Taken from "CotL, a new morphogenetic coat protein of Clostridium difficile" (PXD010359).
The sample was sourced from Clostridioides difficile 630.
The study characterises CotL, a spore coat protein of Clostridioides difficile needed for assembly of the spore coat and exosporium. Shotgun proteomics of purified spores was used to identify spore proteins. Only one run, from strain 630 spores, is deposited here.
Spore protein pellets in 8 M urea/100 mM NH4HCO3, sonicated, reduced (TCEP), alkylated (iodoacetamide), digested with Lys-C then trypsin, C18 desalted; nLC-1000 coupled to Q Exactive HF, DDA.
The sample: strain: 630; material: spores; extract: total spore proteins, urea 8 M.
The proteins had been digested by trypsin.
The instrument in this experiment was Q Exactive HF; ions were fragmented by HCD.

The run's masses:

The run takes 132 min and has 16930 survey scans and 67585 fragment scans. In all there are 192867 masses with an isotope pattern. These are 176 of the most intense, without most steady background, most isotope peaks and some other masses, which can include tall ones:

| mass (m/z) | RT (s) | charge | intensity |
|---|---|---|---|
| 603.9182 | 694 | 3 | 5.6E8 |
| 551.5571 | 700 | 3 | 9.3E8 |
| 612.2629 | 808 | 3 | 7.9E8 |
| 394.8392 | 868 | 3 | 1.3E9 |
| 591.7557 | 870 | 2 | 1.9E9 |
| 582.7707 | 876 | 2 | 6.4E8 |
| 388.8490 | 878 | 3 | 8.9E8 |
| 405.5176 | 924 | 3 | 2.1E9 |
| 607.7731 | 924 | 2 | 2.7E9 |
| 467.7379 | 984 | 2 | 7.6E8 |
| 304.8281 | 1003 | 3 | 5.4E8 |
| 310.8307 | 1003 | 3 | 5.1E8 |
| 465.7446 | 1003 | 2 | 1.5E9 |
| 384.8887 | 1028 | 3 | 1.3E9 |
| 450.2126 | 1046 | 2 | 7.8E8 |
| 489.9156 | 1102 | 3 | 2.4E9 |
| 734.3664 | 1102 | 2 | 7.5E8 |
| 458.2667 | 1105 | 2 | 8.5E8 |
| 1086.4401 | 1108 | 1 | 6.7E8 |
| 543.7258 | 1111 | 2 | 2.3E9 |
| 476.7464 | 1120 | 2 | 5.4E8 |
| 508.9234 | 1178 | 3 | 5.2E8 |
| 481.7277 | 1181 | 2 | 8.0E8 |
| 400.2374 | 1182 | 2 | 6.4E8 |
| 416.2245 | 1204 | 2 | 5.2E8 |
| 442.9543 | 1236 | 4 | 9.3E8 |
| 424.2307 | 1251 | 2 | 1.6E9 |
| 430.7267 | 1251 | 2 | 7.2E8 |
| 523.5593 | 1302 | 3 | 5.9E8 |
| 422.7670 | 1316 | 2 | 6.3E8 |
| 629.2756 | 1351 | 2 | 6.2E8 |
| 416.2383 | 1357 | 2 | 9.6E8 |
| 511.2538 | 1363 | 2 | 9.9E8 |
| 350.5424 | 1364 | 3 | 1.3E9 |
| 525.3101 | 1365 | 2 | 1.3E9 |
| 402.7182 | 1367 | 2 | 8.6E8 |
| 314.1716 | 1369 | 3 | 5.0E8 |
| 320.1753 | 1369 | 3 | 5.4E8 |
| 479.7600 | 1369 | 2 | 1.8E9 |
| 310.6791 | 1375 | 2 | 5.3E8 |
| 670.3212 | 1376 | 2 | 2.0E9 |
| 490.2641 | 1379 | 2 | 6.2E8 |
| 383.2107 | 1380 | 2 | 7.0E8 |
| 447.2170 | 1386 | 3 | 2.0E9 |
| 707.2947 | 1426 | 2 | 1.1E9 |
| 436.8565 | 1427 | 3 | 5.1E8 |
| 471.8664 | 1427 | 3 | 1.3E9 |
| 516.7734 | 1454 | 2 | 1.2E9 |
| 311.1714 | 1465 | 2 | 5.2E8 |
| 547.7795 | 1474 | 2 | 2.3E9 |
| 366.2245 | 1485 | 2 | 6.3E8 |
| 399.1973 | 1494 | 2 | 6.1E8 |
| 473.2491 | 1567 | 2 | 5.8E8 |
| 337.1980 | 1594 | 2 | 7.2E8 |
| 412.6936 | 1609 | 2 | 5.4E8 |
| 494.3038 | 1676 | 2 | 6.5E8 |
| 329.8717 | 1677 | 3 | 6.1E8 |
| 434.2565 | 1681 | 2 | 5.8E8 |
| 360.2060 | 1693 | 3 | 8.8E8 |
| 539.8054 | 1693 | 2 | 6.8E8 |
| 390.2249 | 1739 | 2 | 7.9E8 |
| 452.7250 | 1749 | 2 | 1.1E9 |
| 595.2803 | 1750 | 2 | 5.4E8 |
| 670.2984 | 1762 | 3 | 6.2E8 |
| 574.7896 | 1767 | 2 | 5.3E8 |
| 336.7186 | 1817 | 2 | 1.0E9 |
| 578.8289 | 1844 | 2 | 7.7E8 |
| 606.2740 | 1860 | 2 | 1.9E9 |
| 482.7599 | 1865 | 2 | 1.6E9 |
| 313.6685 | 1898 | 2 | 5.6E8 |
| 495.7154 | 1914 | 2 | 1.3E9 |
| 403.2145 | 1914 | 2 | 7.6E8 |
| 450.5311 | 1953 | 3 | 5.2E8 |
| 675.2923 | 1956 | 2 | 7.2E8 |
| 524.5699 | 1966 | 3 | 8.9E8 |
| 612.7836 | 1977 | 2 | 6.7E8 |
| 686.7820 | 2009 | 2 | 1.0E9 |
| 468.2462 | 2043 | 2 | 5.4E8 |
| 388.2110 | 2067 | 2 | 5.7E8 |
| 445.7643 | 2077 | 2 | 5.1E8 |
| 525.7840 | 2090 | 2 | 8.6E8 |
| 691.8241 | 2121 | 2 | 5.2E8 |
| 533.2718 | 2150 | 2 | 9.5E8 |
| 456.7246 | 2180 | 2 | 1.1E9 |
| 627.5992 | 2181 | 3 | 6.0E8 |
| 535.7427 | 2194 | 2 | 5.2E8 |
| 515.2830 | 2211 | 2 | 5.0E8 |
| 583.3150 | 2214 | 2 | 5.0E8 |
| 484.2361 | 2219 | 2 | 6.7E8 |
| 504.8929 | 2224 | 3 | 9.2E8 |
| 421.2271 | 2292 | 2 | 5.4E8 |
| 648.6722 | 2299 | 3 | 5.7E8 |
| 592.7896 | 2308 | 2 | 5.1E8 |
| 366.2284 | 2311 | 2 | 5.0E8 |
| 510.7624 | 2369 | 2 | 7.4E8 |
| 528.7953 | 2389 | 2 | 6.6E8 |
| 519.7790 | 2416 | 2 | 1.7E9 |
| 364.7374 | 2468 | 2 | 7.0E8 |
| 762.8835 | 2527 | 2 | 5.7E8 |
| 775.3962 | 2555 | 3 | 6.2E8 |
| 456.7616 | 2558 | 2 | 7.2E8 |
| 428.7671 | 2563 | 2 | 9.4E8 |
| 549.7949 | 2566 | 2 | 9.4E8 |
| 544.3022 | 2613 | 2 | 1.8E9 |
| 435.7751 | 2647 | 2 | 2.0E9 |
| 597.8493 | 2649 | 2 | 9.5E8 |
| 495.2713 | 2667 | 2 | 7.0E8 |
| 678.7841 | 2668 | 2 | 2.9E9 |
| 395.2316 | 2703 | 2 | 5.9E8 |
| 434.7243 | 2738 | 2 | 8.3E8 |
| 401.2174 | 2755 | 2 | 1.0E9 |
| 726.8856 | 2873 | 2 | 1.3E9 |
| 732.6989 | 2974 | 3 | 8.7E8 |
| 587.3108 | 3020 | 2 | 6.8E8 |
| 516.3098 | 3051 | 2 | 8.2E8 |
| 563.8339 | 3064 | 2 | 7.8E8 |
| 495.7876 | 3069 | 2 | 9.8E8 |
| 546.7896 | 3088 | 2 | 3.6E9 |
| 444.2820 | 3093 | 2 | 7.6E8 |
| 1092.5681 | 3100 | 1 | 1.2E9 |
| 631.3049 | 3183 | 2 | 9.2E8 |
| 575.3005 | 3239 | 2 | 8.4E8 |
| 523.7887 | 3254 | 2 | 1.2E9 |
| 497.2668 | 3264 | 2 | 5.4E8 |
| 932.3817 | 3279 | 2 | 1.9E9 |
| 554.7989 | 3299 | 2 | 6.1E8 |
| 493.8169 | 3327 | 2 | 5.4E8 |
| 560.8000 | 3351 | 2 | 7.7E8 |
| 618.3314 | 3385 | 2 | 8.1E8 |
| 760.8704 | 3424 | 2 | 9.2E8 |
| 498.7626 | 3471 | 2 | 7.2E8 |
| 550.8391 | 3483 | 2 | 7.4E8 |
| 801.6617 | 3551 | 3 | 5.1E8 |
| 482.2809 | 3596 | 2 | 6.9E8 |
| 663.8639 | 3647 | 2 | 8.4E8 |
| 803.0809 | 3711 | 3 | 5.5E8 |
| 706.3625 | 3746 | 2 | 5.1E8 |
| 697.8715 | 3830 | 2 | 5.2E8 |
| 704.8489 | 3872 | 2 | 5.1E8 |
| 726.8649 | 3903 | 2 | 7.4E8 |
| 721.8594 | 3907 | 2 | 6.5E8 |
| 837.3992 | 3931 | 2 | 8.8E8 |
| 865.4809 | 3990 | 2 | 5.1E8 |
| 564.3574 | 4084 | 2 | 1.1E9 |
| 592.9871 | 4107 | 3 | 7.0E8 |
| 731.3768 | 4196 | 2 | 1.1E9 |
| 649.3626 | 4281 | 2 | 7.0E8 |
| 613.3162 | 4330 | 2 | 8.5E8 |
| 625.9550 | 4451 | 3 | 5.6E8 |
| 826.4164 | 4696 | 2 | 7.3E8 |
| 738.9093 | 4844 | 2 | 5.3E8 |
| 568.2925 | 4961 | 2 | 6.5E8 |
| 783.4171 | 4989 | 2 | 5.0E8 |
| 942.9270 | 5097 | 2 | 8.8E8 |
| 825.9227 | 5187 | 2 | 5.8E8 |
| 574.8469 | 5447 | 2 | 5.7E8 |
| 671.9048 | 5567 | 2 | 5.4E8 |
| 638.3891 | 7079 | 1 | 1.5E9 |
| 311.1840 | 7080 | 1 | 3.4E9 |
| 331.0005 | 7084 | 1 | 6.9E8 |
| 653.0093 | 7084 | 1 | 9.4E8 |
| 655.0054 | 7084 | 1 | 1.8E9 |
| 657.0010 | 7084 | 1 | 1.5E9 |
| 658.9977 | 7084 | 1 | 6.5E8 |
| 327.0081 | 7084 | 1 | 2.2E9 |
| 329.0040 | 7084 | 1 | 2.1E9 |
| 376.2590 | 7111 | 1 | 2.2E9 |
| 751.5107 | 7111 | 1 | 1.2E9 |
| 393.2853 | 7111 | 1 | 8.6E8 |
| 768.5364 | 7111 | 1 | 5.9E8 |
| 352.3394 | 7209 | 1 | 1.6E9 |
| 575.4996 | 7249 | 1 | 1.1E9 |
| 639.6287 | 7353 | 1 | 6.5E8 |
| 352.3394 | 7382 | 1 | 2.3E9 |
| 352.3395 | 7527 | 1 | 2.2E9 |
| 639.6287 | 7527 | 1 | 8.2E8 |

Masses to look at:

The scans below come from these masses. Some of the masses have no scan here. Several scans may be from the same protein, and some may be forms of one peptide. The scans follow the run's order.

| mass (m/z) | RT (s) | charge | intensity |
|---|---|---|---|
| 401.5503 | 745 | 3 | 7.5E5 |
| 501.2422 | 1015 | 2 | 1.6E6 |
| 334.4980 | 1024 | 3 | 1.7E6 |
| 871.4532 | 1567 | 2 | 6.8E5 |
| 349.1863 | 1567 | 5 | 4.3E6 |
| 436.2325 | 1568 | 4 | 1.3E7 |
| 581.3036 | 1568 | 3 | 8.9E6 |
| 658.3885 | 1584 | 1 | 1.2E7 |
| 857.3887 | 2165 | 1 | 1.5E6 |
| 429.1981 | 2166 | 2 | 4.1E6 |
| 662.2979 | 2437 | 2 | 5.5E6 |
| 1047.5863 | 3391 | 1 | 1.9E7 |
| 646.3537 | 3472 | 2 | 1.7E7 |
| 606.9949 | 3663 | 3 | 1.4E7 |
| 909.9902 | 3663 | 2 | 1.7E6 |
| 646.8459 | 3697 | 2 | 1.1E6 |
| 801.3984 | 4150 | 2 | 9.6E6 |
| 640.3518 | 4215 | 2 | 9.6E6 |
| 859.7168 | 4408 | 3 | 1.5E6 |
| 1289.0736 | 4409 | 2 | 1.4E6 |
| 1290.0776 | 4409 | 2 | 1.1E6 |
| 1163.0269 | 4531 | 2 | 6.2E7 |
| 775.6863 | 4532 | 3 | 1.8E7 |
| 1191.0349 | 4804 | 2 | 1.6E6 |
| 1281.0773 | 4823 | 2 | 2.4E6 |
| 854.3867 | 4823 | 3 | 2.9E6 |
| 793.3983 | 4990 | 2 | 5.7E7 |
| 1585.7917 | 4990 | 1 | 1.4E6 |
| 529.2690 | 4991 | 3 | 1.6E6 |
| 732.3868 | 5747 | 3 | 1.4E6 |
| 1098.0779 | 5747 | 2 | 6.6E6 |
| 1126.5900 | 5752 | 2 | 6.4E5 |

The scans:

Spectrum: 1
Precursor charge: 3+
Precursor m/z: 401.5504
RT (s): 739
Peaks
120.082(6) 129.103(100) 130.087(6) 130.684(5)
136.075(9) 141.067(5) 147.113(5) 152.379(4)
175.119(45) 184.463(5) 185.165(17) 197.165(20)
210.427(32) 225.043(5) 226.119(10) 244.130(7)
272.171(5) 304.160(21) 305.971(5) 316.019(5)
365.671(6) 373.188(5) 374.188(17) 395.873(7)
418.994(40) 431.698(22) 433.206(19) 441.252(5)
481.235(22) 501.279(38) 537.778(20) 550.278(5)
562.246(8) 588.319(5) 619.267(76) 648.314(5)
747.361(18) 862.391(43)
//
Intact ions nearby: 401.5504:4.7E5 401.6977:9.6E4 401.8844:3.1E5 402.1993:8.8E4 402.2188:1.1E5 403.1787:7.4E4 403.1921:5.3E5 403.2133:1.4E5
Labelled peaks:
- y1+ +R, 175.119
- y2+ +E, 304.160
- y3+ +E, 433.206
- y4+ +E, 562.246
- y5+ +G, 619.267
- y6+ +K, 747.361
- y6++, 374.188
- y7+ +D, 862.391
- y7++, 431.698
- y8++ +V, 481.235
- y9++ +I, 537.778
- y6-NH3++, 365.671
- p-NH3+++, 395.873
- internal DK, 244.130
Interpretation: KIVDKGEEER
Est. probability: 0.99
Source protein: 4-hydroxybutyrate dehydrogenase (4-hydroxybutanoate:NAD+ oxidoreductase) (4hbD, Q185L3)

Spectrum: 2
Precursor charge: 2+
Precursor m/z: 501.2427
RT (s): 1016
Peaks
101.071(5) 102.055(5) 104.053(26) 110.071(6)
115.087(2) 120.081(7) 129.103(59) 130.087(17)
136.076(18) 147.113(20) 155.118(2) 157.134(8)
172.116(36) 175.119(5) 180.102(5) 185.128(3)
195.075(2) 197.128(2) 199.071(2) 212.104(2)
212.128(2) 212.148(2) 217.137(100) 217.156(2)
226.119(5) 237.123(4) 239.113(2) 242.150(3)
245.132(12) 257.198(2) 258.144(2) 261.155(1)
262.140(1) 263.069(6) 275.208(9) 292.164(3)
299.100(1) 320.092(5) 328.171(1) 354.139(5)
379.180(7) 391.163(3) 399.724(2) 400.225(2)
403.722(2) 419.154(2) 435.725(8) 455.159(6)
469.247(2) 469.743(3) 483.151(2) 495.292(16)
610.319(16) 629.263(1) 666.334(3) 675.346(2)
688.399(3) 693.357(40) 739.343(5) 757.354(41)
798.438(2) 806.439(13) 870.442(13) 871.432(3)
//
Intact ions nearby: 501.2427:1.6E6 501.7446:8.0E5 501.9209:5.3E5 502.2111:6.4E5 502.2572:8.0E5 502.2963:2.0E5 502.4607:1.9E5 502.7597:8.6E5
Labelled peaks:
- y1+ +K, 147.113
- y2+ +K, 275.208
- y4+ +GY, 495.292
- y5+ +D, 610.319
- y6+ +M[+15.9949], 757.354
- y6++, 379.180
- y7+ +I, 870.442
- y7++, 435.725
- b2+ +MI, 245.132
- y1-H2O+, 129.103
- y1-NH3+, 130.087
- y2-H2O+, 257.198
- y6-CH4SO+, 693.357
- y6-H2O+, 739.343
- y7-CH4SO+, 806.439
- y7-CH4SO++, 403.722
- b3-CH4SO+, 328.171
- a2+, 217.137
- p-CH4SO++, 469.247
- internal M[+15.9949]D, 263.069
- internal YK, 292.164
- internal M[+15.9949]DG, 320.092
- internal M[+15.9949]DGY, 483.151
- imm(M), 104.053
- imm(Y), 136.076
Interpretation: MIM[+15.9949]DGYKK
Est. probability: 0.99
Source protein: 4-hydroxybutyrate dehydrogenase (4-hydroxybutanoate:NAD+ oxidoreductase) (4hbD, Q185L3)

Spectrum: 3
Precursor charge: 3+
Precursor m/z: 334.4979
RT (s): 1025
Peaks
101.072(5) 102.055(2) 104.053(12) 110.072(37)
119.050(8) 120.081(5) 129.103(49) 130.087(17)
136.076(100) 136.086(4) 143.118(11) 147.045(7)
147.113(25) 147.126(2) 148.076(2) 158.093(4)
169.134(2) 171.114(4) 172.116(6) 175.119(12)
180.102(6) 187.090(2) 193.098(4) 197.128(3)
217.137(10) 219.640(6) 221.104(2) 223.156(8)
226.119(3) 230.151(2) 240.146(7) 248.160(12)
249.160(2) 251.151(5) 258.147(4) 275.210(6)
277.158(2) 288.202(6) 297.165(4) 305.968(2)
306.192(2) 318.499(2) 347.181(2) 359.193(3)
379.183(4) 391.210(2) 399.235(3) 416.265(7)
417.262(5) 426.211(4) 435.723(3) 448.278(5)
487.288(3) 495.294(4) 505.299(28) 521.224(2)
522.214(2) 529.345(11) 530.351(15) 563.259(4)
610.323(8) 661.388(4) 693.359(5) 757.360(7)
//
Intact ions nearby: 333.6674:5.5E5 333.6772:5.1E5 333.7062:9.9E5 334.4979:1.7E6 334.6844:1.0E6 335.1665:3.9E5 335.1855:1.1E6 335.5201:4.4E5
The same neutral mass as scan 2, in a different charge state and at about the same time. The peaks in common include that scan's y1+, y2+, y4+, y5+, y6+, y6++ and y7++.
Labelled peaks:
- y1+ +K, 147.113
- y2+ +K, 275.210
- y3++ +Y, 219.640
- y4+ +G, 495.294
- y5+ +D, 610.323
- y6+ +M[+15.9949], 757.360
- y6++, 379.183
- y7++ +I, 435.723
- y1-H2O+, 129.103
- y1-NH3+, 130.087
- y6-CH4SO+, 693.359
- y6-CH4SO++, 347.181
- a2+, 217.137
- imm(M), 104.053
- imm(Y), 136.076
Interpretation: MIM[+15.9949]DGYKK
Est. probability: 0.99
Source protein: 4-hydroxybutyrate dehydrogenase (4-hydroxybutanoate:NAD+ oxidoreductase) (4hbD, Q185L3)

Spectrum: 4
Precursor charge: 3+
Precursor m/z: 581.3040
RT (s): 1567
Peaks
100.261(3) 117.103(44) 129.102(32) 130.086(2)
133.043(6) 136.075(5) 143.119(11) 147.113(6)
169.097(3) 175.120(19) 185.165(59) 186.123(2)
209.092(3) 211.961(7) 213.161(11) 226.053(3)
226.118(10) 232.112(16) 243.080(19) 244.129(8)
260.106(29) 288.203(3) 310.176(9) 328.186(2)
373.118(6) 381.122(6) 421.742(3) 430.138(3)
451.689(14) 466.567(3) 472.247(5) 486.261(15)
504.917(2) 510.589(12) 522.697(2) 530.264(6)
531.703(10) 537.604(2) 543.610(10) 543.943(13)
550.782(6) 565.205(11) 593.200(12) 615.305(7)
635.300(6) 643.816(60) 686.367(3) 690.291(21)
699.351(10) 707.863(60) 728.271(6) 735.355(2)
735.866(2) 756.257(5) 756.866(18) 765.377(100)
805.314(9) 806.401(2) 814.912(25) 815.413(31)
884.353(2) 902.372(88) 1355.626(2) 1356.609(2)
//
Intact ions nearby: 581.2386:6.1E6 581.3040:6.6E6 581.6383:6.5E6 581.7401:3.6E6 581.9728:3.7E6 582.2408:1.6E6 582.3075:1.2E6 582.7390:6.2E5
Labelled peaks:
- y1+ +R, 175.120
- y2+ +L, 288.203
- y5+ +FNH, 686.367
- y6++ +R, 421.742
- y7++ +E, 486.261
- y8++ +E, 550.782
- y9++ +E, 615.305
- y10++ +G, 643.816
- y11++ +K, 707.863
- y11+++, 472.247
- y12++ +D, 765.377
- y12+++, 510.589
- y13++ +V, 814.912
- y13+++, 543.610
- b2+ +IV, 213.161
- b3+ +D, 328.186
- y10-NH3++, 635.300
- y11-NH3++, 699.351
- y12-NH3++, 756.866
- y13-NH3++, 806.401
- b3-H2O+, 310.176
- a2+, 185.165
- internal KG, 186.123
- internal DK, 244.129
- y13+++ M+1, 543.943
- y13++ M+1, 815.413
Interpretation: IVDKGEEERFNHLR
Est. probability: 0.99
Source protein: 4-hydroxybutyrate dehydrogenase (4-hydroxybutanoate:NAD+ oxidoreductase) (4hbD, Q185L3)
Apparently also in the isolation window: VC[+57.0215]PDC[+57.0215]GYYK, 2+, precursor 581.24. Ions: y1+ 147.113, b2+ 260.106, y4+ 530.264, y5+ 690.291, y6+ 805.314, y7+ 902.372

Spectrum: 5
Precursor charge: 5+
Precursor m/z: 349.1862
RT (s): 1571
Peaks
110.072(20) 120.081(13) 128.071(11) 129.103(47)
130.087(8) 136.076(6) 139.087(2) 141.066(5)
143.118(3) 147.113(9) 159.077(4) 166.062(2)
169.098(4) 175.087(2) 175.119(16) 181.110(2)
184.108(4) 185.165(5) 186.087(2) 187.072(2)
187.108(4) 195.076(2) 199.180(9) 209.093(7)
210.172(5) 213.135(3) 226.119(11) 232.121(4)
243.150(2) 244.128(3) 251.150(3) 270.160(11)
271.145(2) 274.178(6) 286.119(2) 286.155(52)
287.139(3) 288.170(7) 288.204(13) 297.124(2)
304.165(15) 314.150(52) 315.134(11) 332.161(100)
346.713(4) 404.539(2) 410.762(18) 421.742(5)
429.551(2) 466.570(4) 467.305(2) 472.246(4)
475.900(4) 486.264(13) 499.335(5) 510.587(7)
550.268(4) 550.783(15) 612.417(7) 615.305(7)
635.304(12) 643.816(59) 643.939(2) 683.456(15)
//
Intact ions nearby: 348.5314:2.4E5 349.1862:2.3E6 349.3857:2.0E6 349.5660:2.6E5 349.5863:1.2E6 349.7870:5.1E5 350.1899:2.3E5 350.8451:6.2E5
The same neutral mass as scan 4, at another charge and at about the same time. The peaks in common include that scan's y2+, y6++, y7++, y8++, y9++, y10++, y11+++ and y12+++.
Labelled peaks:
- y1+ +R, 175.119
- y2+ +L, 288.204
- y3++ +H, 213.135
- y4++ +N, 270.160
- y6++ +RF, 421.742
- y7++ +E, 486.264
- y8++ +E, 550.783
- y9++ +E, 615.305
- y10++ +G, 643.816
- y10+++, 429.551
- y11+++ +K, 472.246
- y12+++ +D, 510.587
- y10-NH3++, 635.304
- a2+, 185.165
- imm(H), 110.072
- imm(F), 120.081
Interpretation: IVDKGEEERFNHLR
Est. probability: 0.99
Source protein: 4-hydroxybutyrate dehydrogenase (4-hydroxybutanoate:NAD+ oxidoreductase) (4hbD, Q185L3)

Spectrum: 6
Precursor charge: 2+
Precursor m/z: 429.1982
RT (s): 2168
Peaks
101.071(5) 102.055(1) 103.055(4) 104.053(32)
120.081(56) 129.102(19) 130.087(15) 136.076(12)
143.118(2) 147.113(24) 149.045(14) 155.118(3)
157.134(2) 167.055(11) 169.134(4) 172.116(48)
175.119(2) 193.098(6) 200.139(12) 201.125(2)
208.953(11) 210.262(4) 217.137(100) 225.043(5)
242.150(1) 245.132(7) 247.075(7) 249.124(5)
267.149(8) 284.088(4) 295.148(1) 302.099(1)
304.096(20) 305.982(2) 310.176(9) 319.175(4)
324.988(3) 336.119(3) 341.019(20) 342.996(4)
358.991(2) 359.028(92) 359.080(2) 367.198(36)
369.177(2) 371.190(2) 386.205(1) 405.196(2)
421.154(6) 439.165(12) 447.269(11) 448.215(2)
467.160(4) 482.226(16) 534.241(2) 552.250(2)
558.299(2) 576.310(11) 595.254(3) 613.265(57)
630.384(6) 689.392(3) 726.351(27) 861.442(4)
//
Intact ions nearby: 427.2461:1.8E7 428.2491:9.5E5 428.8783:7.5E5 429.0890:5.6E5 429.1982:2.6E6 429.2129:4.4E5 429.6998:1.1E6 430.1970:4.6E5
Relative to scan 2, this peptide measures about 144.09 Da lighter. The peaks in common include scan 2's b2+ and y1+. Shifted by that mass: scan 2's y6+ to 613.265 (y5+ here), y7+ to 726.351 (y6+ here).
Labelled peaks:
- y1+ +K, 147.113
- y2+ +Y, 310.176
- y3+ +G, 367.198
- y4+ +D, 482.226
- y5+ +M, 613.265
- y6+ +I, 726.351
- b2+ +MI, 245.132
- y1-H2O+, 129.102
- y1-NH3+, 130.087
- y5-H2O+, 595.254
- a2+, 217.137
- internal MD, 247.075
- internal MDG, 304.096
- internal DGY, 336.119
- internal MDGY, 467.160
- imm(M), 104.053
- imm(Y), 136.076
Interpretation: MIMDGYK
Est. probability: 0.99
Source protein: 4-hydroxybutyrate dehydrogenase (4-hydroxybutanoate:NAD+ oxidoreductase) (4hbD, Q185L3)

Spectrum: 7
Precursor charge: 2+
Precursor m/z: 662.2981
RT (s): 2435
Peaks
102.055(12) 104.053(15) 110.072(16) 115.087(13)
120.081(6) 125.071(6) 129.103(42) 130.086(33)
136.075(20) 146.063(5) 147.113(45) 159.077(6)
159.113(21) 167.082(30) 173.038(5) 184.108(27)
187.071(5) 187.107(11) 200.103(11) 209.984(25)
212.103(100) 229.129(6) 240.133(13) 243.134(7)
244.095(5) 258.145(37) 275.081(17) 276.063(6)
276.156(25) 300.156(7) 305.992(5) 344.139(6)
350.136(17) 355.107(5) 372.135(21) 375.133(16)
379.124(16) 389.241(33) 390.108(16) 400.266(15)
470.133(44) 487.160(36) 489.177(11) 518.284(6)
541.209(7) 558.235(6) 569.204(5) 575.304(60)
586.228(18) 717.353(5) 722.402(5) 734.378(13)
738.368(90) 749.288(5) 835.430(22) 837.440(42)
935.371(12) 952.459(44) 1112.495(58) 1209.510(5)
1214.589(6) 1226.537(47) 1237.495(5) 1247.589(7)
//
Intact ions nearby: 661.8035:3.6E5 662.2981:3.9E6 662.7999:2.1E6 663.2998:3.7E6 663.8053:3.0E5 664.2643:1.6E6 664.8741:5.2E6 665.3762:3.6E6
Labelled peaks:
- y1+ +K, 147.113
- y2+ +E, 276.156
- y3+ +L, 389.241
- y4+ +E, 518.284
- y5+ +G, 575.304
- y6+ +Y, 738.368
- y7+ +V, 837.440
- y8+ +D, 952.459
- y9+ +C[+57.0215], 1112.495
- y10+ +N, 1226.537
- b2+ +PN, 212.103
- b3+ +C[+57.0215], 372.135
- b4+ +D, 487.160
- b5+ +V, 586.228
- b6+ +Y, 749.288
- b8+ +GE, 935.371
- y1-H2O+, 129.103
- y1-NH3+, 130.086
- y2-H2O+, 258.145
- y10-NH3+, 1209.510
- b3-NH3+, 355.107
- b4-NH3+, 470.133
- b5-NH3+, 569.204
- a2+, 184.108
- a3+, 344.139
- a5+, 558.235
- internal GE-CO, 159.077
- internal GE, 187.071
- internal EL, 243.134
- internal NC[+57.0215], 275.081
- internal C[+57.0215]D, 276.063
- internal GEL, 300.156
- internal YGE, 350.136
- internal C[+57.0215]DV, 375.133
- internal NC[+57.0215]D, 390.108
- internal NC[+57.0215]DV, 489.177
- imm(E), 102.055
- imm(Y), 136.075
Interpretation: PNC[+57.0215]DVYGELEK
Est. probability: 0.99
Source protein: 4-hydroxybutyrate dehydrogenase (4-hydroxybutanoate:NAD+ oxidoreductase) (4hbD, Q185L3)

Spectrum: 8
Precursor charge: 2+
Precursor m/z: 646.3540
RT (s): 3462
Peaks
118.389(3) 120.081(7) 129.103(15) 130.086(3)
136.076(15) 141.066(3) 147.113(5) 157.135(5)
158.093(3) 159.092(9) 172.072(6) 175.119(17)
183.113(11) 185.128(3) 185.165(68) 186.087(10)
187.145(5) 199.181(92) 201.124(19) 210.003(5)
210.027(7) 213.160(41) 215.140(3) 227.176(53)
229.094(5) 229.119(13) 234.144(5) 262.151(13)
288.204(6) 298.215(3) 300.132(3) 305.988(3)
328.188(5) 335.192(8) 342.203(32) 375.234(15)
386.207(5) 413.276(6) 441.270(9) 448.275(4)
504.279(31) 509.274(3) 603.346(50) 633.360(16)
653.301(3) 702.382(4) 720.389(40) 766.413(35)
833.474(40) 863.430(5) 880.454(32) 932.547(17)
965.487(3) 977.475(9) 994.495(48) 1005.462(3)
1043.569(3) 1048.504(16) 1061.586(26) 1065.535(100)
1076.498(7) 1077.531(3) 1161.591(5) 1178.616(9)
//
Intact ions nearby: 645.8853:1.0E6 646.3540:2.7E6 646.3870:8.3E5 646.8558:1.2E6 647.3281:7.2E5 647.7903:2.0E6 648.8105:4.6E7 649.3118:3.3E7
Labelled peaks:
- y1+ +R, 175.119
- y2+ +S, 262.151
- y3+ +L, 375.234
- y4+ +E, 504.279
- y5+ +V, 603.346
- y6+ +Y, 766.413
- y7+ +N, 880.454
- y8+ +N, 994.495
- y9+ +A, 1065.535
- y10+ +L, 1178.616
- b2+ +LL, 227.176
- b3+ +A, 298.215
- y1-NH3+, 158.093
- y7-NH3+, 863.430
- y8-NH3+, 977.475
- y9-NH3+, 1048.504
- y10-NH3+, 1161.591
- b5-NH3+, 509.274
- a2+, 199.181
- internal LA-CO, 157.135
- internal LS-H2O, 183.113
- internal LA, 185.128
- internal AN, 186.087
- internal LS, 201.124
- internal NN, 229.094
- internal VE, 229.119
- internal ANN, 300.132
- internal VEL, 342.203
- imm(Y), 136.076
Interpretation: LLANNYVELSR
Est. probability: 0.99
Source protein: 4-hydroxybutyrate dehydrogenase (4-hydroxybutanoate:NAD+ oxidoreductase) (4hbD, Q185L3)

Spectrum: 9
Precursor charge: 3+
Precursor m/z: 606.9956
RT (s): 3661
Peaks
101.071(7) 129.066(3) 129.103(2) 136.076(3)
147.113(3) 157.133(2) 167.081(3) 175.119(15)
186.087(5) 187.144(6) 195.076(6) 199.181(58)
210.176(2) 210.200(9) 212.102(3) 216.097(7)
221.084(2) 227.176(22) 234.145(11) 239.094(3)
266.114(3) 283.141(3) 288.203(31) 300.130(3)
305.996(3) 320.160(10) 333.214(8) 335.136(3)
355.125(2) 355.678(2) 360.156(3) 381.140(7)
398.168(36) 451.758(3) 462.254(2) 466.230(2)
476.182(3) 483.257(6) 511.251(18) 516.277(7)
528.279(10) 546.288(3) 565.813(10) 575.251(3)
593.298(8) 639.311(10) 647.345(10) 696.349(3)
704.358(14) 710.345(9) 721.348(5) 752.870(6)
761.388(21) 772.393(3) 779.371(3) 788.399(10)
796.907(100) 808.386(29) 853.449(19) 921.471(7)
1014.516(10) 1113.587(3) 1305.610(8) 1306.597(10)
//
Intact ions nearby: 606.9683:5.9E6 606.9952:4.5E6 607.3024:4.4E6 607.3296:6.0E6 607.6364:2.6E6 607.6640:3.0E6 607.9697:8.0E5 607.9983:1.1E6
Labelled peaks:
- y1+ +R, 175.119
- y2+ +I, 288.203
- y4+ +EE, 546.288
- y7++ +LSR, 451.758
- y8++ +E, 516.277
- y9++ +V, 565.813
- y10++ +Y, 647.345
- y12++ +NN, 761.388
- y13++ +A, 796.907
- y14++ +L, 853.449
- b2+ +LL, 227.176
- y4-H2O+, 528.279
- y6-NH3+, 772.393
- y8-NH3+, 1014.516
- y9-NH3+, 1113.587
- y12-NH3++, 752.870
- y13-NH3++, 788.399
- a2+, 199.181
- internal AN, 186.087
- internal ANN, 300.130
- imm(Y), 136.076
Interpretation: LLANNYVELSREEIR
Est. probability: 0.99
Source protein: 4-hydroxybutyrate dehydrogenase (4-hydroxybutanoate:NAD+ oxidoreductase) (4hbD, Q185L3)

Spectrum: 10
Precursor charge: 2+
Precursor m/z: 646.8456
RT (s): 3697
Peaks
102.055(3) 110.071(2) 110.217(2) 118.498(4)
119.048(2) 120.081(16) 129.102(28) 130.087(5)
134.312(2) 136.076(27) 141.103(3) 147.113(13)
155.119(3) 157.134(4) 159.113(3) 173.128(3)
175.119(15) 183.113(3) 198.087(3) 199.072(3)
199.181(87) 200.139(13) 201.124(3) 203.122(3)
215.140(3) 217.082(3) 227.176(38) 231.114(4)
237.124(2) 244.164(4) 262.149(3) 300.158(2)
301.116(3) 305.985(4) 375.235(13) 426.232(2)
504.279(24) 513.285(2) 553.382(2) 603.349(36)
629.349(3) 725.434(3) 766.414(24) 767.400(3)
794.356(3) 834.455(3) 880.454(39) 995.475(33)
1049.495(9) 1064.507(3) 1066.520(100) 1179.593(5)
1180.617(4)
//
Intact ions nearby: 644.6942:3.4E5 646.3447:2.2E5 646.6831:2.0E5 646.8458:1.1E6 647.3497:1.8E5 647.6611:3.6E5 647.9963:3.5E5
Compared with scan 8, the neutral mass is about 0.98 Da heavier. Shared peaks include that scan's b2+, y1+, y2+, y3+, y4+, y5+, y6+ and y7+. Moved by the same mass: that scan's y8+ to 995.475, y9+ to 1066.520, y10+ to 1179.593.
Labelled peaks:
- y1+ +R, 175.119
- y2+ +S, 262.149
- y3+ +L, 375.235
- y4+ +E, 504.279
- y5+ +V, 603.349
- y6+ +Y, 766.414
- y7+ +N, 880.454
- y8+ +N[+0.9840], 995.475
- y9+ +A, 1066.520
- y10+ +L, 1179.593
- b2+ +LL, 227.176
- y9-NH3+, 1049.495
- a2+, 199.181
- internal LS-CO, 173.128
- internal LS-H2O, 183.113
- internal LS, 201.124
- internal LAN[+0.9840], 300.158
- internal AN[+0.9840]N, 301.116
- imm(E), 102.055
- imm(Y), 136.076
Interpretation: LLAN[+0.9840]NYVELSR
Est. probability: 0.99
Source protein: 4-hydroxybutyrate dehydrogenase (4-hydroxybutanoate:NAD+ oxidoreductase) (4hbD, Q185L3)

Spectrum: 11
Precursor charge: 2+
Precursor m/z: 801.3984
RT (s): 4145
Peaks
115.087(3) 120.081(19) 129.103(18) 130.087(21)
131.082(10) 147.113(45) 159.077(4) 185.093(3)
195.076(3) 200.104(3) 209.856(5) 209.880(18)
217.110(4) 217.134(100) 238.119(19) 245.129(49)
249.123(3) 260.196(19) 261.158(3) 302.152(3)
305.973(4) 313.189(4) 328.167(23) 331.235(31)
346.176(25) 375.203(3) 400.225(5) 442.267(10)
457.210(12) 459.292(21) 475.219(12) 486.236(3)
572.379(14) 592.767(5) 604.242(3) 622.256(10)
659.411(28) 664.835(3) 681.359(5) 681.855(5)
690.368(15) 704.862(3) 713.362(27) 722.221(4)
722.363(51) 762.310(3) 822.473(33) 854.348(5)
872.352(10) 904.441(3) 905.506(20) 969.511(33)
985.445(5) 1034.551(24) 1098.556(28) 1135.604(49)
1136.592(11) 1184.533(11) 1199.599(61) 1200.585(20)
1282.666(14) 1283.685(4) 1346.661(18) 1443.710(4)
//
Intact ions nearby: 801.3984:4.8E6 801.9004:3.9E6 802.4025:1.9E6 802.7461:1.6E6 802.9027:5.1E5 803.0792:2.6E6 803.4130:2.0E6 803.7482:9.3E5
Labelled peaks:
- y1+ +K, 147.113
- y2+ +I, 260.196
- y3+ +A, 331.235
- y4+ +Q, 459.292
- y5+ +L, 572.379
- y6+ +S, 659.411
- y7+ +Y, 822.473
- y8+ +M[+15.9949], 969.511
- y9+ +E, 1098.556
- y10+ +T, 1199.599
- y11+ +F, 1346.661
- y12+ +P, 1443.710
- y12++, 722.363
- b2+ +AS, 159.077
- y1-H2O+, 129.103
- y1-NH3+, 130.087
- y4-NH3+, 442.267
- y8-CH4SO+, 905.506
- y9-CH4SO+, 1034.551
- y10-CH4SO+, 1135.604
- y11-CH4SO+, 1282.666
- y11-H2O++, 664.835
- y12-CH4SO++, 690.368
- y12-H2O++, 713.362
- b3-H2O+, 238.119
- b5-H2O+, 486.236
- b7-H2O+, 762.310
- a2+, 131.082
- internal SP, 185.093
- internal QA, 200.104
- internal PF-CO, 217.134
- internal PF, 245.129
- internal FT, 249.123
- internal LQA, 313.189
- internal PFT-H2O, 328.167
- internal PFT, 346.176
- internal PFTE, 475.219
- internal PFTEM[+15.9949], 622.256
- imm(F), 120.081
Interpretation: ASPFTEM[+15.9949]YSLQAIK
Est. probability: 0.99
Source protein: 4-hydroxybutyrate dehydrogenase (4-hydroxybutanoate:NAD+ oxidoreductase) (4hbD, Q185L3)

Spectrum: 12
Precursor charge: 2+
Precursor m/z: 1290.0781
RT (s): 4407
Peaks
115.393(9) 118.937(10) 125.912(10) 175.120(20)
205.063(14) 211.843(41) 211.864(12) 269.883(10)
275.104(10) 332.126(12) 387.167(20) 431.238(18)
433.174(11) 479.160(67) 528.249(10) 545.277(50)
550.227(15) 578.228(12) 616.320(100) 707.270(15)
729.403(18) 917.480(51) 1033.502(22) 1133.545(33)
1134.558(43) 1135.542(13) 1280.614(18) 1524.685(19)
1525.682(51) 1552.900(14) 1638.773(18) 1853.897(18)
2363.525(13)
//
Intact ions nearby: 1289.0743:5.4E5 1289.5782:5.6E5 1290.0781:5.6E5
Labelled peaks:
- y1+ +R, 175.120
- y3+ +QQ, 431.238
- y4+ +N, 545.277
- y5+ +A, 616.320
- y6+ +I, 729.403
- y8+ +ST, 917.480
- y10+ +TD, 1133.545
- y11+ +F, 1280.614
- y13+ +DE, 1524.685
- y4-NH3+, 528.249
- b2-H2O+, 275.104
- b3-H2O+, 332.126
- b4-CH4SO+, 433.174
- b4-H2O+, 479.160
- b5-H2O+, 578.228
- b6-H2O+, 707.270
- internal GM[+15.9949], 205.063
- y10+ M+1, 1134.558
- y13+ M+1, 1525.682
Interpretation: EYGM[+15.9949]VESQIDEFTDSTIANQQR picked at isotope +2
Est. probability: 0.90
Source protein: 4-hydroxybutyrate dehydrogenase (4-hydroxybutanoate:NAD+ oxidoreductase) (4hbD, Q185L3)

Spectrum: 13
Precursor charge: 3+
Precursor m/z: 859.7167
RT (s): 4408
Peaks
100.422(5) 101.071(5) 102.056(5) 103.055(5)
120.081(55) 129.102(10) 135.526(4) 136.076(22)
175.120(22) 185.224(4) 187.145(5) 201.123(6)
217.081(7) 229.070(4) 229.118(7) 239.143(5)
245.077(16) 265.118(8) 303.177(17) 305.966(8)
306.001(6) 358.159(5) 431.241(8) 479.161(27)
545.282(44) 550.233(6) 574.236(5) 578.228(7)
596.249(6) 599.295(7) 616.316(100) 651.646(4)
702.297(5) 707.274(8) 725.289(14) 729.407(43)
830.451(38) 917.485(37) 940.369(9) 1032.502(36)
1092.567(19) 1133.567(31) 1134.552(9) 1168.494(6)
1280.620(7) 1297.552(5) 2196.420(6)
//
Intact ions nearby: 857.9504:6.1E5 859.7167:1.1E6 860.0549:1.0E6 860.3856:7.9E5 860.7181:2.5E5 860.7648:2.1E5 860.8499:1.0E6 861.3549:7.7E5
Labelled peaks:
- y1+ +R, 175.120
- y2+ +Q, 303.177
- y3+ +Q, 431.241
- y4+ +N, 545.282
- y5+ +A, 616.316
- y6+ +I, 729.407
- y7+ +T, 830.451
- y8+ +S, 917.485
- y9+ +D, 1032.502
- y10+ +T, 1133.567
- y11+ +F, 1280.620
- b5+, 596.249
- b6+ +E, 725.289
- b8+ +SQ, 940.369
- b10+ +ID, 1168.494
- y5-NH3+, 599.295
- b4-H2O+, 479.161
- b5-H2O+, 578.228
- b6-H2O+, 707.274
- a1+, 102.056
- a2+, 265.118
- internal VE-CO, 201.123
- internal ES, 217.081
- internal VE, 229.118
- internal DE, 245.077
- imm(Q), 101.071
- imm(F), 120.081
- imm(Y), 136.076
Interpretation: EYGM[+15.9949]VESQIDEFTDSTIANQQR
Est. probability: 0.99
Source protein: 4-hydroxybutyrate dehydrogenase (4-hydroxybutanoate:NAD+ oxidoreductase) (4hbD, Q185L3)

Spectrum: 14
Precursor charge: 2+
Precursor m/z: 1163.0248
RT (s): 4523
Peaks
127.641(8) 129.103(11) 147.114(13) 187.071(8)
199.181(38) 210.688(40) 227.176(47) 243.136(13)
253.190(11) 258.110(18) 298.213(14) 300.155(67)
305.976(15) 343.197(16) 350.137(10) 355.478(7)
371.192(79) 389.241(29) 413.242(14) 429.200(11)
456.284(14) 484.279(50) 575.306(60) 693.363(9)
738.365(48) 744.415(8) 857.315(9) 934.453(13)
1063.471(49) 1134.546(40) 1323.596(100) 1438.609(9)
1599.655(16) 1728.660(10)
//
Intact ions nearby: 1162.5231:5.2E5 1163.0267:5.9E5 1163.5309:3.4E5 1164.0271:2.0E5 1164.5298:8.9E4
Labelled peaks:
- y1+ +K, 147.114
- y3+ +LE, 389.241
- y5+ +GE, 575.306
- y6+ +Y, 738.365
- y11+, 1323.596
- b2+ +IL, 227.176
- b3+ +A, 298.213
- b4+ +D, 413.242
- b5+ +A, 484.279
- y1-H2O+, 129.103
- y8-H2O+, 934.453
- a2+, 199.181
- a5+, 456.284
- internal AD, 187.071
- internal LE, 243.136
- internal ADA, 258.110
- internal LAD, 300.155
- internal YGE, 350.137
- internal LADA, 371.192
- internal DALE, 429.200
Interpretation: ILADALEC[+57.0215]DPNC[+57.0215]DVYGELEK picked at isotope +1
Est. probability: 0.99
Source protein: 4-hydroxybutyrate dehydrogenase (4-hydroxybutanoate:NAD+ oxidoreductase) (4hbD, Q185L3)

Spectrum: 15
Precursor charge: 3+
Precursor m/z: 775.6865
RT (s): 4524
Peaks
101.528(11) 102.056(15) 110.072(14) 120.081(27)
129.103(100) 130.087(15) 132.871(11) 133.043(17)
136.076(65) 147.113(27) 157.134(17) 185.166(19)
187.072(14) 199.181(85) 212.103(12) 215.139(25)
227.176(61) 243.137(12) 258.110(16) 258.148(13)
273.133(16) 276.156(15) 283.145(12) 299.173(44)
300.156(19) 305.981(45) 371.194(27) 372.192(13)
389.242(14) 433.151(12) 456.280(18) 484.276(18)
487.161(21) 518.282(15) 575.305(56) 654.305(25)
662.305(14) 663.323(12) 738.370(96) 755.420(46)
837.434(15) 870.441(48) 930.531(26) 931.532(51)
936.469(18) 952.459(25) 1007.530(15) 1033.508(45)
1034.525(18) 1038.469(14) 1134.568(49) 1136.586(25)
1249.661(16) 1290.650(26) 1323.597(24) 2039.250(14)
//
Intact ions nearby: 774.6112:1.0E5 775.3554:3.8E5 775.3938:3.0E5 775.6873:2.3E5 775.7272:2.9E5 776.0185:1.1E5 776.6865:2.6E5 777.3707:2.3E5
Labelled peaks:
- y1+ +K, 147.113
- y2+ +E, 276.156
- y3+ +L, 389.242
- y4+ +E, 518.282
- y5+ +G, 575.305
- y6+ +Y, 738.370
- y7+ +V, 837.434
- y8+ +D, 952.459
- y11+ +PNC[+57.0215], 1323.597
- y11++, 662.305
- b2+ +IL, 227.176
- b5+ +ADA, 484.276
- y1-H2O+, 129.103
- y1-NH3+, 130.087
- y2-H2O+, 258.148
- a2+, 199.181
- a5+, 456.280
- internal ADA, 258.110
- internal LAD, 300.156
- internal LADA, 371.194
- internal C[+57.0215]DPN, 487.161
- imm(E), 102.056
- imm(C(cam)), 133.043
- imm(Y), 136.076
Interpretation: ILADALEC[+57.0215]DPNC[+57.0215]DVYGELEK picked at isotope +1
Est. probability: 0.99
Source protein: 4-hydroxybutyrate dehydrogenase (4-hydroxybutanoate:NAD+ oxidoreductase) (4hbD, Q185L3)

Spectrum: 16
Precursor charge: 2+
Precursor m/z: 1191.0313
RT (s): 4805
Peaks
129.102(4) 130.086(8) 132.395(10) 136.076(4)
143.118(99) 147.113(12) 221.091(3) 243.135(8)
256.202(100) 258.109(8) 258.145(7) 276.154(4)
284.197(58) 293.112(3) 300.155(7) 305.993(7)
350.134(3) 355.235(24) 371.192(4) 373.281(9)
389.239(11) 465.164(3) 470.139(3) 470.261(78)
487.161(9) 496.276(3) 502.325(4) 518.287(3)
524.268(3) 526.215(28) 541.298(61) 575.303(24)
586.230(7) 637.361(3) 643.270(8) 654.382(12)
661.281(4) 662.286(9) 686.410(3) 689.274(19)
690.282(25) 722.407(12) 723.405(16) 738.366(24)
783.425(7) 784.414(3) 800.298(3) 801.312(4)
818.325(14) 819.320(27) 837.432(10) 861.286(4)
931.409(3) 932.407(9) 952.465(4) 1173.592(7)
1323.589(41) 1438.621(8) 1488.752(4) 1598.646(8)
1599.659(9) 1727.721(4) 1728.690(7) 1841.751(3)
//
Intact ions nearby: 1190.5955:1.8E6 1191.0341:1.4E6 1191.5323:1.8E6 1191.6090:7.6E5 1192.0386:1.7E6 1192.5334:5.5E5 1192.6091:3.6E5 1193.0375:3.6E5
Compared with scan 7, the neutral mass is about 1057.47 Da heavier. Recurring here: scan 7's y1+, y2+, y3+, y4+, y5+, y6+, y7+ and y8+.
Labelled peaks:
- y1+ +K, 147.113
- y2+ +E, 276.154
- y3+ +L, 389.239
- y4+ +E, 518.287
- y5+ +G, 575.303
- y6+ +Y, 738.366
- y7+ +V, 837.432
- y8+ +D, 952.465
- y11+ +PNC[+57.0215], 1323.589
- y12+ +D, 1438.621
- y13+ +C[+57.0215], 1598.646
- b2+ +[+57.0215]-IL, 284.197
- b3+ +A, 355.235
- b4+ +D, 470.261
- b5+ +A, 541.298
- b6+ +L, 654.382
- b7+ +E, 783.425
- y1-H2O+, 129.102
- y1-NH3+, 130.086
- y2-H2O+, 258.145
- a1+, 143.118
- a2+, 256.202
- internal YG, 221.091
- internal LE, 243.135
- internal ADA, 258.109
- internal LAD, 300.155
- internal YGE, 350.134
- internal LADA, 371.192
- internal C[+57.0215]DPN, 487.161
- internal PNC[+57.0215]DV, 586.230
- imm(Y), 136.076
- y13+ M+1, 1599.659
Interpretation: [+57.0215]-ILADALEC[+57.0215]DPNC[+57.0215]DVYGELEK
Est. probability: 0.75
Source protein: 4-hydroxybutyrate dehydrogenase (4-hydroxybutanoate:NAD+ oxidoreductase) (4hbD, Q185L3), if the peptide is right

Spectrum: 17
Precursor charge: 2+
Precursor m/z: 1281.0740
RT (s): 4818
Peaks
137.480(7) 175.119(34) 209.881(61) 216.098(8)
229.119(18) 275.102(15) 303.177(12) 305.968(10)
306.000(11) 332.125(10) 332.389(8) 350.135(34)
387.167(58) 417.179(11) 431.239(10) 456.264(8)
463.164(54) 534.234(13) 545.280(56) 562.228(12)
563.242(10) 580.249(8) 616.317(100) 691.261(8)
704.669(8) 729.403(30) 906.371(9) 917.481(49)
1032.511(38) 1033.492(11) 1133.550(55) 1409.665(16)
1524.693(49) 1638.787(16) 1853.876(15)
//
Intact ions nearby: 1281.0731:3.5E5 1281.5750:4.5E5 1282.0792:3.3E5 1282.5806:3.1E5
Compared with scan 13, the neutral mass is about 15.99 Da lighter. Shared peaks include scan 13's y2+, y3+, y4+, y5+, y6+, y8+, y9+ and y10+. Moved by the same mass: scan 13's b5+ to 580.249.
Labelled peaks:
- y1+ +R, 175.119
- y2+ +Q, 303.177
- y3+ +Q, 431.239
- y4+ +N, 545.280
- y5+ +A, 616.317
- y6+ +I, 729.403
- y8+ +ST, 917.481
- y9+ +D, 1032.511
- y10+ +T, 1133.550
- y12+ +EF, 1409.665
- y13+ +D, 1524.693
- b3+ +EYG, 350.135
- b5+ +MV, 580.249
- b2-H2O+, 275.102
- b3-H2O+, 332.125
- b4-H2O+, 463.164
- b5-H2O+, 562.228
- b8-H2O+, 906.371
- internal SQ, 216.098
- internal VE, 229.119
- internal GMVE, 417.179
Interpretation: EYGMVESQIDEFTDSTIANQQR
Est. probability: 0.99
Source protein: 4-hydroxybutyrate dehydrogenase (4-hydroxybutanoate:NAD+ oxidoreductase) (4hbD, Q185L3)

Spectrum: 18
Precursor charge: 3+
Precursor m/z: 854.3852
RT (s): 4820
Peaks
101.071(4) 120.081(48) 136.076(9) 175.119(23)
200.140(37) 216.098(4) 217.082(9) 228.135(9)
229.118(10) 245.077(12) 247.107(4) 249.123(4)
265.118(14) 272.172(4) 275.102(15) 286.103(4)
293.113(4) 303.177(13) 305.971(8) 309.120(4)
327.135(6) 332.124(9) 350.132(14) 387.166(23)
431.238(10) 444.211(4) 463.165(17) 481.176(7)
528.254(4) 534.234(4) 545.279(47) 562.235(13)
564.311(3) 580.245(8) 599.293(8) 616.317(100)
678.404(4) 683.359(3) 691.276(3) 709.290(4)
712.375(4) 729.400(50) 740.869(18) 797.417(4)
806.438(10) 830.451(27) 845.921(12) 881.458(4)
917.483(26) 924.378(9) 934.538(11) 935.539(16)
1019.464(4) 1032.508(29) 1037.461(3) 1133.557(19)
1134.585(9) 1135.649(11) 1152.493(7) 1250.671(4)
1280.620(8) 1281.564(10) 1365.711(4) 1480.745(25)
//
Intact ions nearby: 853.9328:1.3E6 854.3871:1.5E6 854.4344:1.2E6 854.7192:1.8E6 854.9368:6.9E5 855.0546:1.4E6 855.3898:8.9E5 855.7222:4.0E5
Same neutral mass as scan 17, at another charge and at about the same time. Recurring here: scan 17's y2+, y3+, y4+, y5+, y6+, y8+, y9+ and y10+.
Labelled peaks:
- y1+ +R, 175.119
- y2+ +Q, 303.177
- y3+ +Q, 431.238
- y4+ +N, 545.279
- y5+ +A, 616.317
- y6+ +I, 729.400
- y7+ +T, 830.451
- y8+ +S, 917.483
- y9+ +D, 1032.508
- y10+ +T, 1133.557
- y11+ +F, 1280.620
- b2+ +EY, 293.113
- b3+ +G, 350.132
- b4+ +M, 481.176
- b5+ +V, 580.245
- b6+ +E, 709.290
- b8+ +SQ, 924.378
- b9+ +I, 1037.461
- b10+ +D, 1152.493
- y4-NH3+, 528.254
- y5-NH3+, 599.293
- y6-NH3+, 712.375
- b2-H2O+, 275.102
- b3-H2O+, 332.124
- b4-H2O+, 463.165
- b5-H2O+, 562.235
- b6-H2O+, 691.276
- b9-H2O+, 1019.464
- a2+, 265.118
- internal SQ, 216.098
- internal ES, 217.082
- internal VE, 229.118
- internal DE, 245.077
- internal FT, 249.123
- internal VESQ, 444.211
- imm(Q), 101.071
- imm(F), 120.081
- imm(Y), 136.076
Interpretation: EYGMVESQIDEFTDSTIANQQR
Est. probability: 0.99
Source protein: 4-hydroxybutyrate dehydrogenase (4-hydroxybutanoate:NAD+ oxidoreductase) (4hbD, Q185L3)

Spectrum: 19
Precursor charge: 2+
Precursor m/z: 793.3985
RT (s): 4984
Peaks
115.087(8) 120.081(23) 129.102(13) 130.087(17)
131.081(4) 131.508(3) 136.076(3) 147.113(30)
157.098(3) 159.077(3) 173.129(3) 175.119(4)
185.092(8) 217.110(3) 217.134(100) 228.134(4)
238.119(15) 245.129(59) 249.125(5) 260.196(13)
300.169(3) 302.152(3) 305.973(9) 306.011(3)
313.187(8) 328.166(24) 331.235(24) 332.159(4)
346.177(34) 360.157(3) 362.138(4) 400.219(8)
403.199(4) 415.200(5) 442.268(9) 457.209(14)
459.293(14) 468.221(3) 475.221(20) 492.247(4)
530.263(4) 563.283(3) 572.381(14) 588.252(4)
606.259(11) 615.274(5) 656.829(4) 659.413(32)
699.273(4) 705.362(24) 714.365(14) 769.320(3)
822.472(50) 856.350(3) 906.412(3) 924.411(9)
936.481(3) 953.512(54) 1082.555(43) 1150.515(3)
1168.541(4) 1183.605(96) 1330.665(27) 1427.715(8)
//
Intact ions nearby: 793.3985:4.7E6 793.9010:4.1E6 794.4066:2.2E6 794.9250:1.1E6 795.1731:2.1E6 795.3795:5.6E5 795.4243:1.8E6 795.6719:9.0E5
Relative to scan 11, this peptide measures about 16.00 Da lighter. Shared peaks include that scan's b2+, y1+, y2+, y3+, y4+, y5+, y6+ and y7+. Moved by the same mass: that scan's y8+ to 953.512, y9+ to 1082.555, y10+ to 1183.605, y11+ to 1330.665, y12+ to 1427.715.
Labelled peaks:
- y1+ +K, 147.113
- y2+ +I, 260.196
- y3+ +A, 331.235
- y4+ +Q, 459.293
- y5+ +L, 572.381
- y6+ +S, 659.413
- y7+ +Y, 822.472
- y8+ +M, 953.512
- y9+ +E, 1082.555
- y10+ +T, 1183.605
- y11+ +F, 1330.665
- y12+ +P, 1427.715
- y12++, 714.365
- b2+ +AS, 159.077
- b4+ +PF, 403.199
- y1-H2O+, 129.102
- y1-NH3+, 130.087
- y4-NH3+, 442.268
- y8-NH3+, 936.481
- y11-H2O++, 656.829
- y12-H2O++, 705.362
- b3-H2O+, 238.119
- b6-H2O+, 615.274
- a2+, 131.081
- a3+, 228.134
- internal SP-CO, 157.098
- internal SP, 185.092
- internal PF-CO, 217.134
- internal PF, 245.129
- internal FT, 249.125
- internal LQA, 313.187
- internal PFT-H2O, 328.166
- internal SPF, 332.159
- internal PFT, 346.177
- internal TEM, 362.138
- internal SLQA, 400.219
- internal PFTE, 475.221
- internal YSLQ, 492.247
- internal PFTEM, 606.259
- internal PFTEMY, 769.320
- imm(F), 120.081
- imm(Y), 136.076
Interpretation: ASPFTEMYSLQAIK
Est. probability: 0.99
Source protein: 4-hydroxybutyrate dehydrogenase (4-hydroxybutanoate:NAD+ oxidoreductase) (4hbD, Q185L3)

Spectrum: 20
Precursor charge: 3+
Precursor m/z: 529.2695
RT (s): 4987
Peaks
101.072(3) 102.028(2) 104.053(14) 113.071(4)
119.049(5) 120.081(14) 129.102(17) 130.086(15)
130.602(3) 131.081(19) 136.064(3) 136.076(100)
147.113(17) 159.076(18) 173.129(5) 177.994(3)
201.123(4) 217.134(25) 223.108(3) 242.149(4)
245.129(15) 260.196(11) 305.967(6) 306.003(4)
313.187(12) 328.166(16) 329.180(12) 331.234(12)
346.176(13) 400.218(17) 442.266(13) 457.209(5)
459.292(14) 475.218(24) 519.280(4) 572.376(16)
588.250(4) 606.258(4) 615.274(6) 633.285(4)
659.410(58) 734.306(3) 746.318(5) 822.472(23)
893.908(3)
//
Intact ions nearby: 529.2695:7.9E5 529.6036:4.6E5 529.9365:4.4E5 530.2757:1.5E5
The same neutral mass as scan 19, at another charge and at about the same time. The peaks in common include scan 19's b2+, y1+, y2+, y3+, y4+, y5+, y6+ and y7+.
Labelled peaks:
- y1+ +K, 147.113
- y2+ +I, 260.196
- y2++, 130.602
- y3+ +A, 331.234
- y4+ +Q, 459.292
- y5+ +L, 572.376
- y6+ +S, 659.410
- y7+ +Y, 822.472
- b2+ +AS, 159.076
- b6+, 633.285
- y1-H2O+, 129.102
- y1-NH3+, 130.086
- y4-NH3+, 442.266
- b6-H2O+, 615.274
- b7-H2O+, 746.318
- a2+, 131.081
- internal SL-CO, 173.129
- internal SL, 201.123
- internal PF-CO, 217.134
- internal LQ, 242.149
- internal PF, 245.129
- internal LQA, 313.187
- internal PFT-H2O, 328.166
- internal SLQ, 329.180
- internal PFT, 346.176
- internal SLQA, 400.218
- internal PFTE, 475.218
- internal PFTEM, 606.258
- imm(Q), 101.072
- imm(M), 104.053
- imm(F), 120.081
- imm(Y), 136.076
Interpretation: ASPFTEMYSLQAIK
Est. probability: 0.99
Source protein: 4-hydroxybutyrate dehydrogenase (4-hydroxybutanoate:NAD+ oxidoreductase) (4hbD, Q185L3)

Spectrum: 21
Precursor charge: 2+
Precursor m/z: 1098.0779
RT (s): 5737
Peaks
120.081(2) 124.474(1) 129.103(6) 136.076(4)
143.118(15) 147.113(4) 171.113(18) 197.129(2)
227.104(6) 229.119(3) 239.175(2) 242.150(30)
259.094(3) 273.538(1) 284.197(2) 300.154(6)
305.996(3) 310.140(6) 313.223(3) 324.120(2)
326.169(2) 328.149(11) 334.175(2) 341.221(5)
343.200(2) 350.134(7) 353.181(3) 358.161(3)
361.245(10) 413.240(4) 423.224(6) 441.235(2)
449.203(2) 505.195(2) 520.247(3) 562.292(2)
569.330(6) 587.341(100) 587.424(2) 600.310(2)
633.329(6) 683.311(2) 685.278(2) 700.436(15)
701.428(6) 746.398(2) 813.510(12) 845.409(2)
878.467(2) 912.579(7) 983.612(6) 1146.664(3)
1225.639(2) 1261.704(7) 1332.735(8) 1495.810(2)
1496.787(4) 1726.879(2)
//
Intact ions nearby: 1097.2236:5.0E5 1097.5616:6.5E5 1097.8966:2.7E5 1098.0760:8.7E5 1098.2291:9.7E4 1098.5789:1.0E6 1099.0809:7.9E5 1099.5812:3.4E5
Labelled peaks:
- y1+ +K, 147.113
- y3+ +TI, 361.245
- y5+ +PE, 587.341
- y7+ +LI, 813.510
- y8+ +V, 912.579
- y9+ +A, 983.612
- y11+ +DY, 1261.704
- y12+ +A, 1332.735
- y13+ +Y, 1495.810
- b2+ +GL, 171.113
- b3+ +A, 242.150
- b4+ +V, 341.221
- y1-H2O+, 129.103
- y5-H2O+, 569.330
- b8-H2O+, 845.409
- a2+, 143.118
- a4+, 313.223
- internal PE, 227.104
- internal VE, 229.119
- internal EE, 259.094
- internal LAV, 284.197
- internal AVE, 300.154
- internal PET-H2O, 310.140
- internal PET, 328.149
- internal YAV, 334.175
- internal YAD, 350.134
- internal VEE, 358.161
- internal LAVE, 413.240
- internal IPET, 441.235
- internal DYAV, 449.203
- imm(Y), 136.076
Interpretation: GLAVEETYADYAVLIPETIK
Est. probability: 0.99
Source protein: 4-hydroxybutyrate dehydrogenase (4-hydroxybutanoate:NAD+ oxidoreductase) (4hbD, Q185L3)

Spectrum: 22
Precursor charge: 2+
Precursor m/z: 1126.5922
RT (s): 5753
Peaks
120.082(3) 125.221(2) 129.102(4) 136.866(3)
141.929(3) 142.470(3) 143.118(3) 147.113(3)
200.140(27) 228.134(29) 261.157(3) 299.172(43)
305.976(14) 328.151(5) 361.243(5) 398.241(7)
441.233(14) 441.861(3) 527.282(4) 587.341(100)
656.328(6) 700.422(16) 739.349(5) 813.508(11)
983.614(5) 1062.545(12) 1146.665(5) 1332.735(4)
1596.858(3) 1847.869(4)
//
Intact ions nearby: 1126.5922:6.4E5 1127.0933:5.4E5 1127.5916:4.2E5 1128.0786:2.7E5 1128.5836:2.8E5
Compared with scan 21, this peptide measures about 57.03 Da heavier. Shared peaks include that scan's y1+, y3+, y5+, y7+, y9+ and y12+. Shifted by that mass: that scan's b2+ to 228.134, b3+ to 299.172, b4+ to 398.241.
Labelled peaks:
- y1+ +K, 147.113
- y3+ +TI, 361.243
- y5+ +PE, 587.341
- y6+ +I, 700.422
- y7+ +L, 813.508
- y9+ +AV, 983.614
- y10+ +Y, 1146.665
- y12+ +AD, 1332.735
- y14+ +TY, 1596.858
- b2+ +[+57.0215]-GL, 228.134
- b3+ +A, 299.172
- b4+ +V, 398.241
- b5+ +E, 527.282
- b6+ +E, 656.328
- y1-H2O+, 129.102
- a2+, 200.140
- internal PET, 328.151
- internal IPET, 441.233
Interpretation: [+57.0215]-GLAVEETYADYAVLIPETIK
Est. probability: 0.75
Source protein: 4-hydroxybutyrate dehydrogenase (4-hydroxybutanoate:NAD+ oxidoreductase) (4hbD, Q185L3), if the peptide is right

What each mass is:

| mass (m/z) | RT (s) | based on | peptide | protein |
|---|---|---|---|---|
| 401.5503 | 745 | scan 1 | KIVDKGEEER | 4hbD |
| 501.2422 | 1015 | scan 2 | MIM[+15.9949]DGYKK | 4hbD |
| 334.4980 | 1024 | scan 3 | MIM[+15.9949]DGYKK | 4hbD |
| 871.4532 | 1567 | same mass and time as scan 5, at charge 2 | IVDKGEEERFNHLR | 4hbD |
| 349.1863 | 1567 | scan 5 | IVDKGEEERFNHLR | 4hbD |
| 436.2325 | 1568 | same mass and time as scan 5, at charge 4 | IVDKGEEERFNHLR | 4hbD |
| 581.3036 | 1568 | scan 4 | IVDKGEEERFNHLR | 4hbD |
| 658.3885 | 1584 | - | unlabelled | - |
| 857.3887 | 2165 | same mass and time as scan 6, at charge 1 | MIMDGYK | 4hbD |
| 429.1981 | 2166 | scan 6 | MIMDGYK | 4hbD |
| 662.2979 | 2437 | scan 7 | PNC[+57.0215]DVYGELEK | 4hbD |
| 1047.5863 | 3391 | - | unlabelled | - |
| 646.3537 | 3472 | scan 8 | LLANNYVELSR | 4hbD |
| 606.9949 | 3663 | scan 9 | LLANNYVELSREEIR | 4hbD |
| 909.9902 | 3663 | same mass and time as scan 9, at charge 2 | LLANNYVELSREEIR | 4hbD |
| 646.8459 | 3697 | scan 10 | LLAN[+0.9840]NYVELSR | 4hbD |
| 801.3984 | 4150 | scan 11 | ASPFTEM[+15.9949]YSLQAIK | 4hbD |
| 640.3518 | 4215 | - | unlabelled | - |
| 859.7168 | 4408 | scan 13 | EYGM[+15.9949]VESQIDEFTDSTIANQQR | 4hbD |
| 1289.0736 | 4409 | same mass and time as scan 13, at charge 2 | EYGM[+15.9949]VESQIDEFTDSTIANQQR | 4hbD |
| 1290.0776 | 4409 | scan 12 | EYGM[+15.9949]VESQIDEFTDSTIANQQR picked at isotope +2 | 4hbD |
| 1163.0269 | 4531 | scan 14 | ILADALEC[+57.0215]DPNC[+57.0215]DVYGELEK picked at isotope +1 | 4hbD |
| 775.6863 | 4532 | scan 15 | ILADALEC[+57.0215]DPNC[+57.0215]DVYGELEK picked at isotope +1 | 4hbD |
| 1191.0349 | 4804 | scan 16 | [+57.0215]-ILADALEC[+57.0215]DPNC[+57.0215]DVYGELEK (uncertain) | 4hbD, if the peptide is right |
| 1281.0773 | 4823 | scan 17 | EYGMVESQIDEFTDSTIANQQR | 4hbD |
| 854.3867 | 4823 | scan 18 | EYGMVESQIDEFTDSTIANQQR | 4hbD |
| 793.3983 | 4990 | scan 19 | ASPFTEMYSLQAIK | 4hbD |
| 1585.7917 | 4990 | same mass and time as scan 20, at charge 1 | ASPFTEMYSLQAIK | 4hbD |
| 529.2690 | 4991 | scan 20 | ASPFTEMYSLQAIK | 4hbD |
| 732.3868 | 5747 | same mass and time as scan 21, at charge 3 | GLAVEETYADYAVLIPETIK | 4hbD |
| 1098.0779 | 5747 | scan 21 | GLAVEETYADYAVLIPETIK | 4hbD |
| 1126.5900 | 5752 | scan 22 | [+57.0215]-GLAVEETYADYAVLIPETIK (uncertain) | 4hbD, if the peptide is right |

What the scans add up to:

- Scans 1, 2, 3, 4, 5, 6, 7, 8, 9, 10, 11, 12, 13, 14, 15, 17, 18, 19, 20 and 21: 11 peptides of 4-hydroxybutyrate dehydrogenase (4-hydroxybutanoate:NAD+ oxidoreductase) (4hbD, Q185L3). These scans cover residues 150-169, 196-231, 297-316 and 329-365 of its 372 residues. Scans 16 and 22 may belong here too.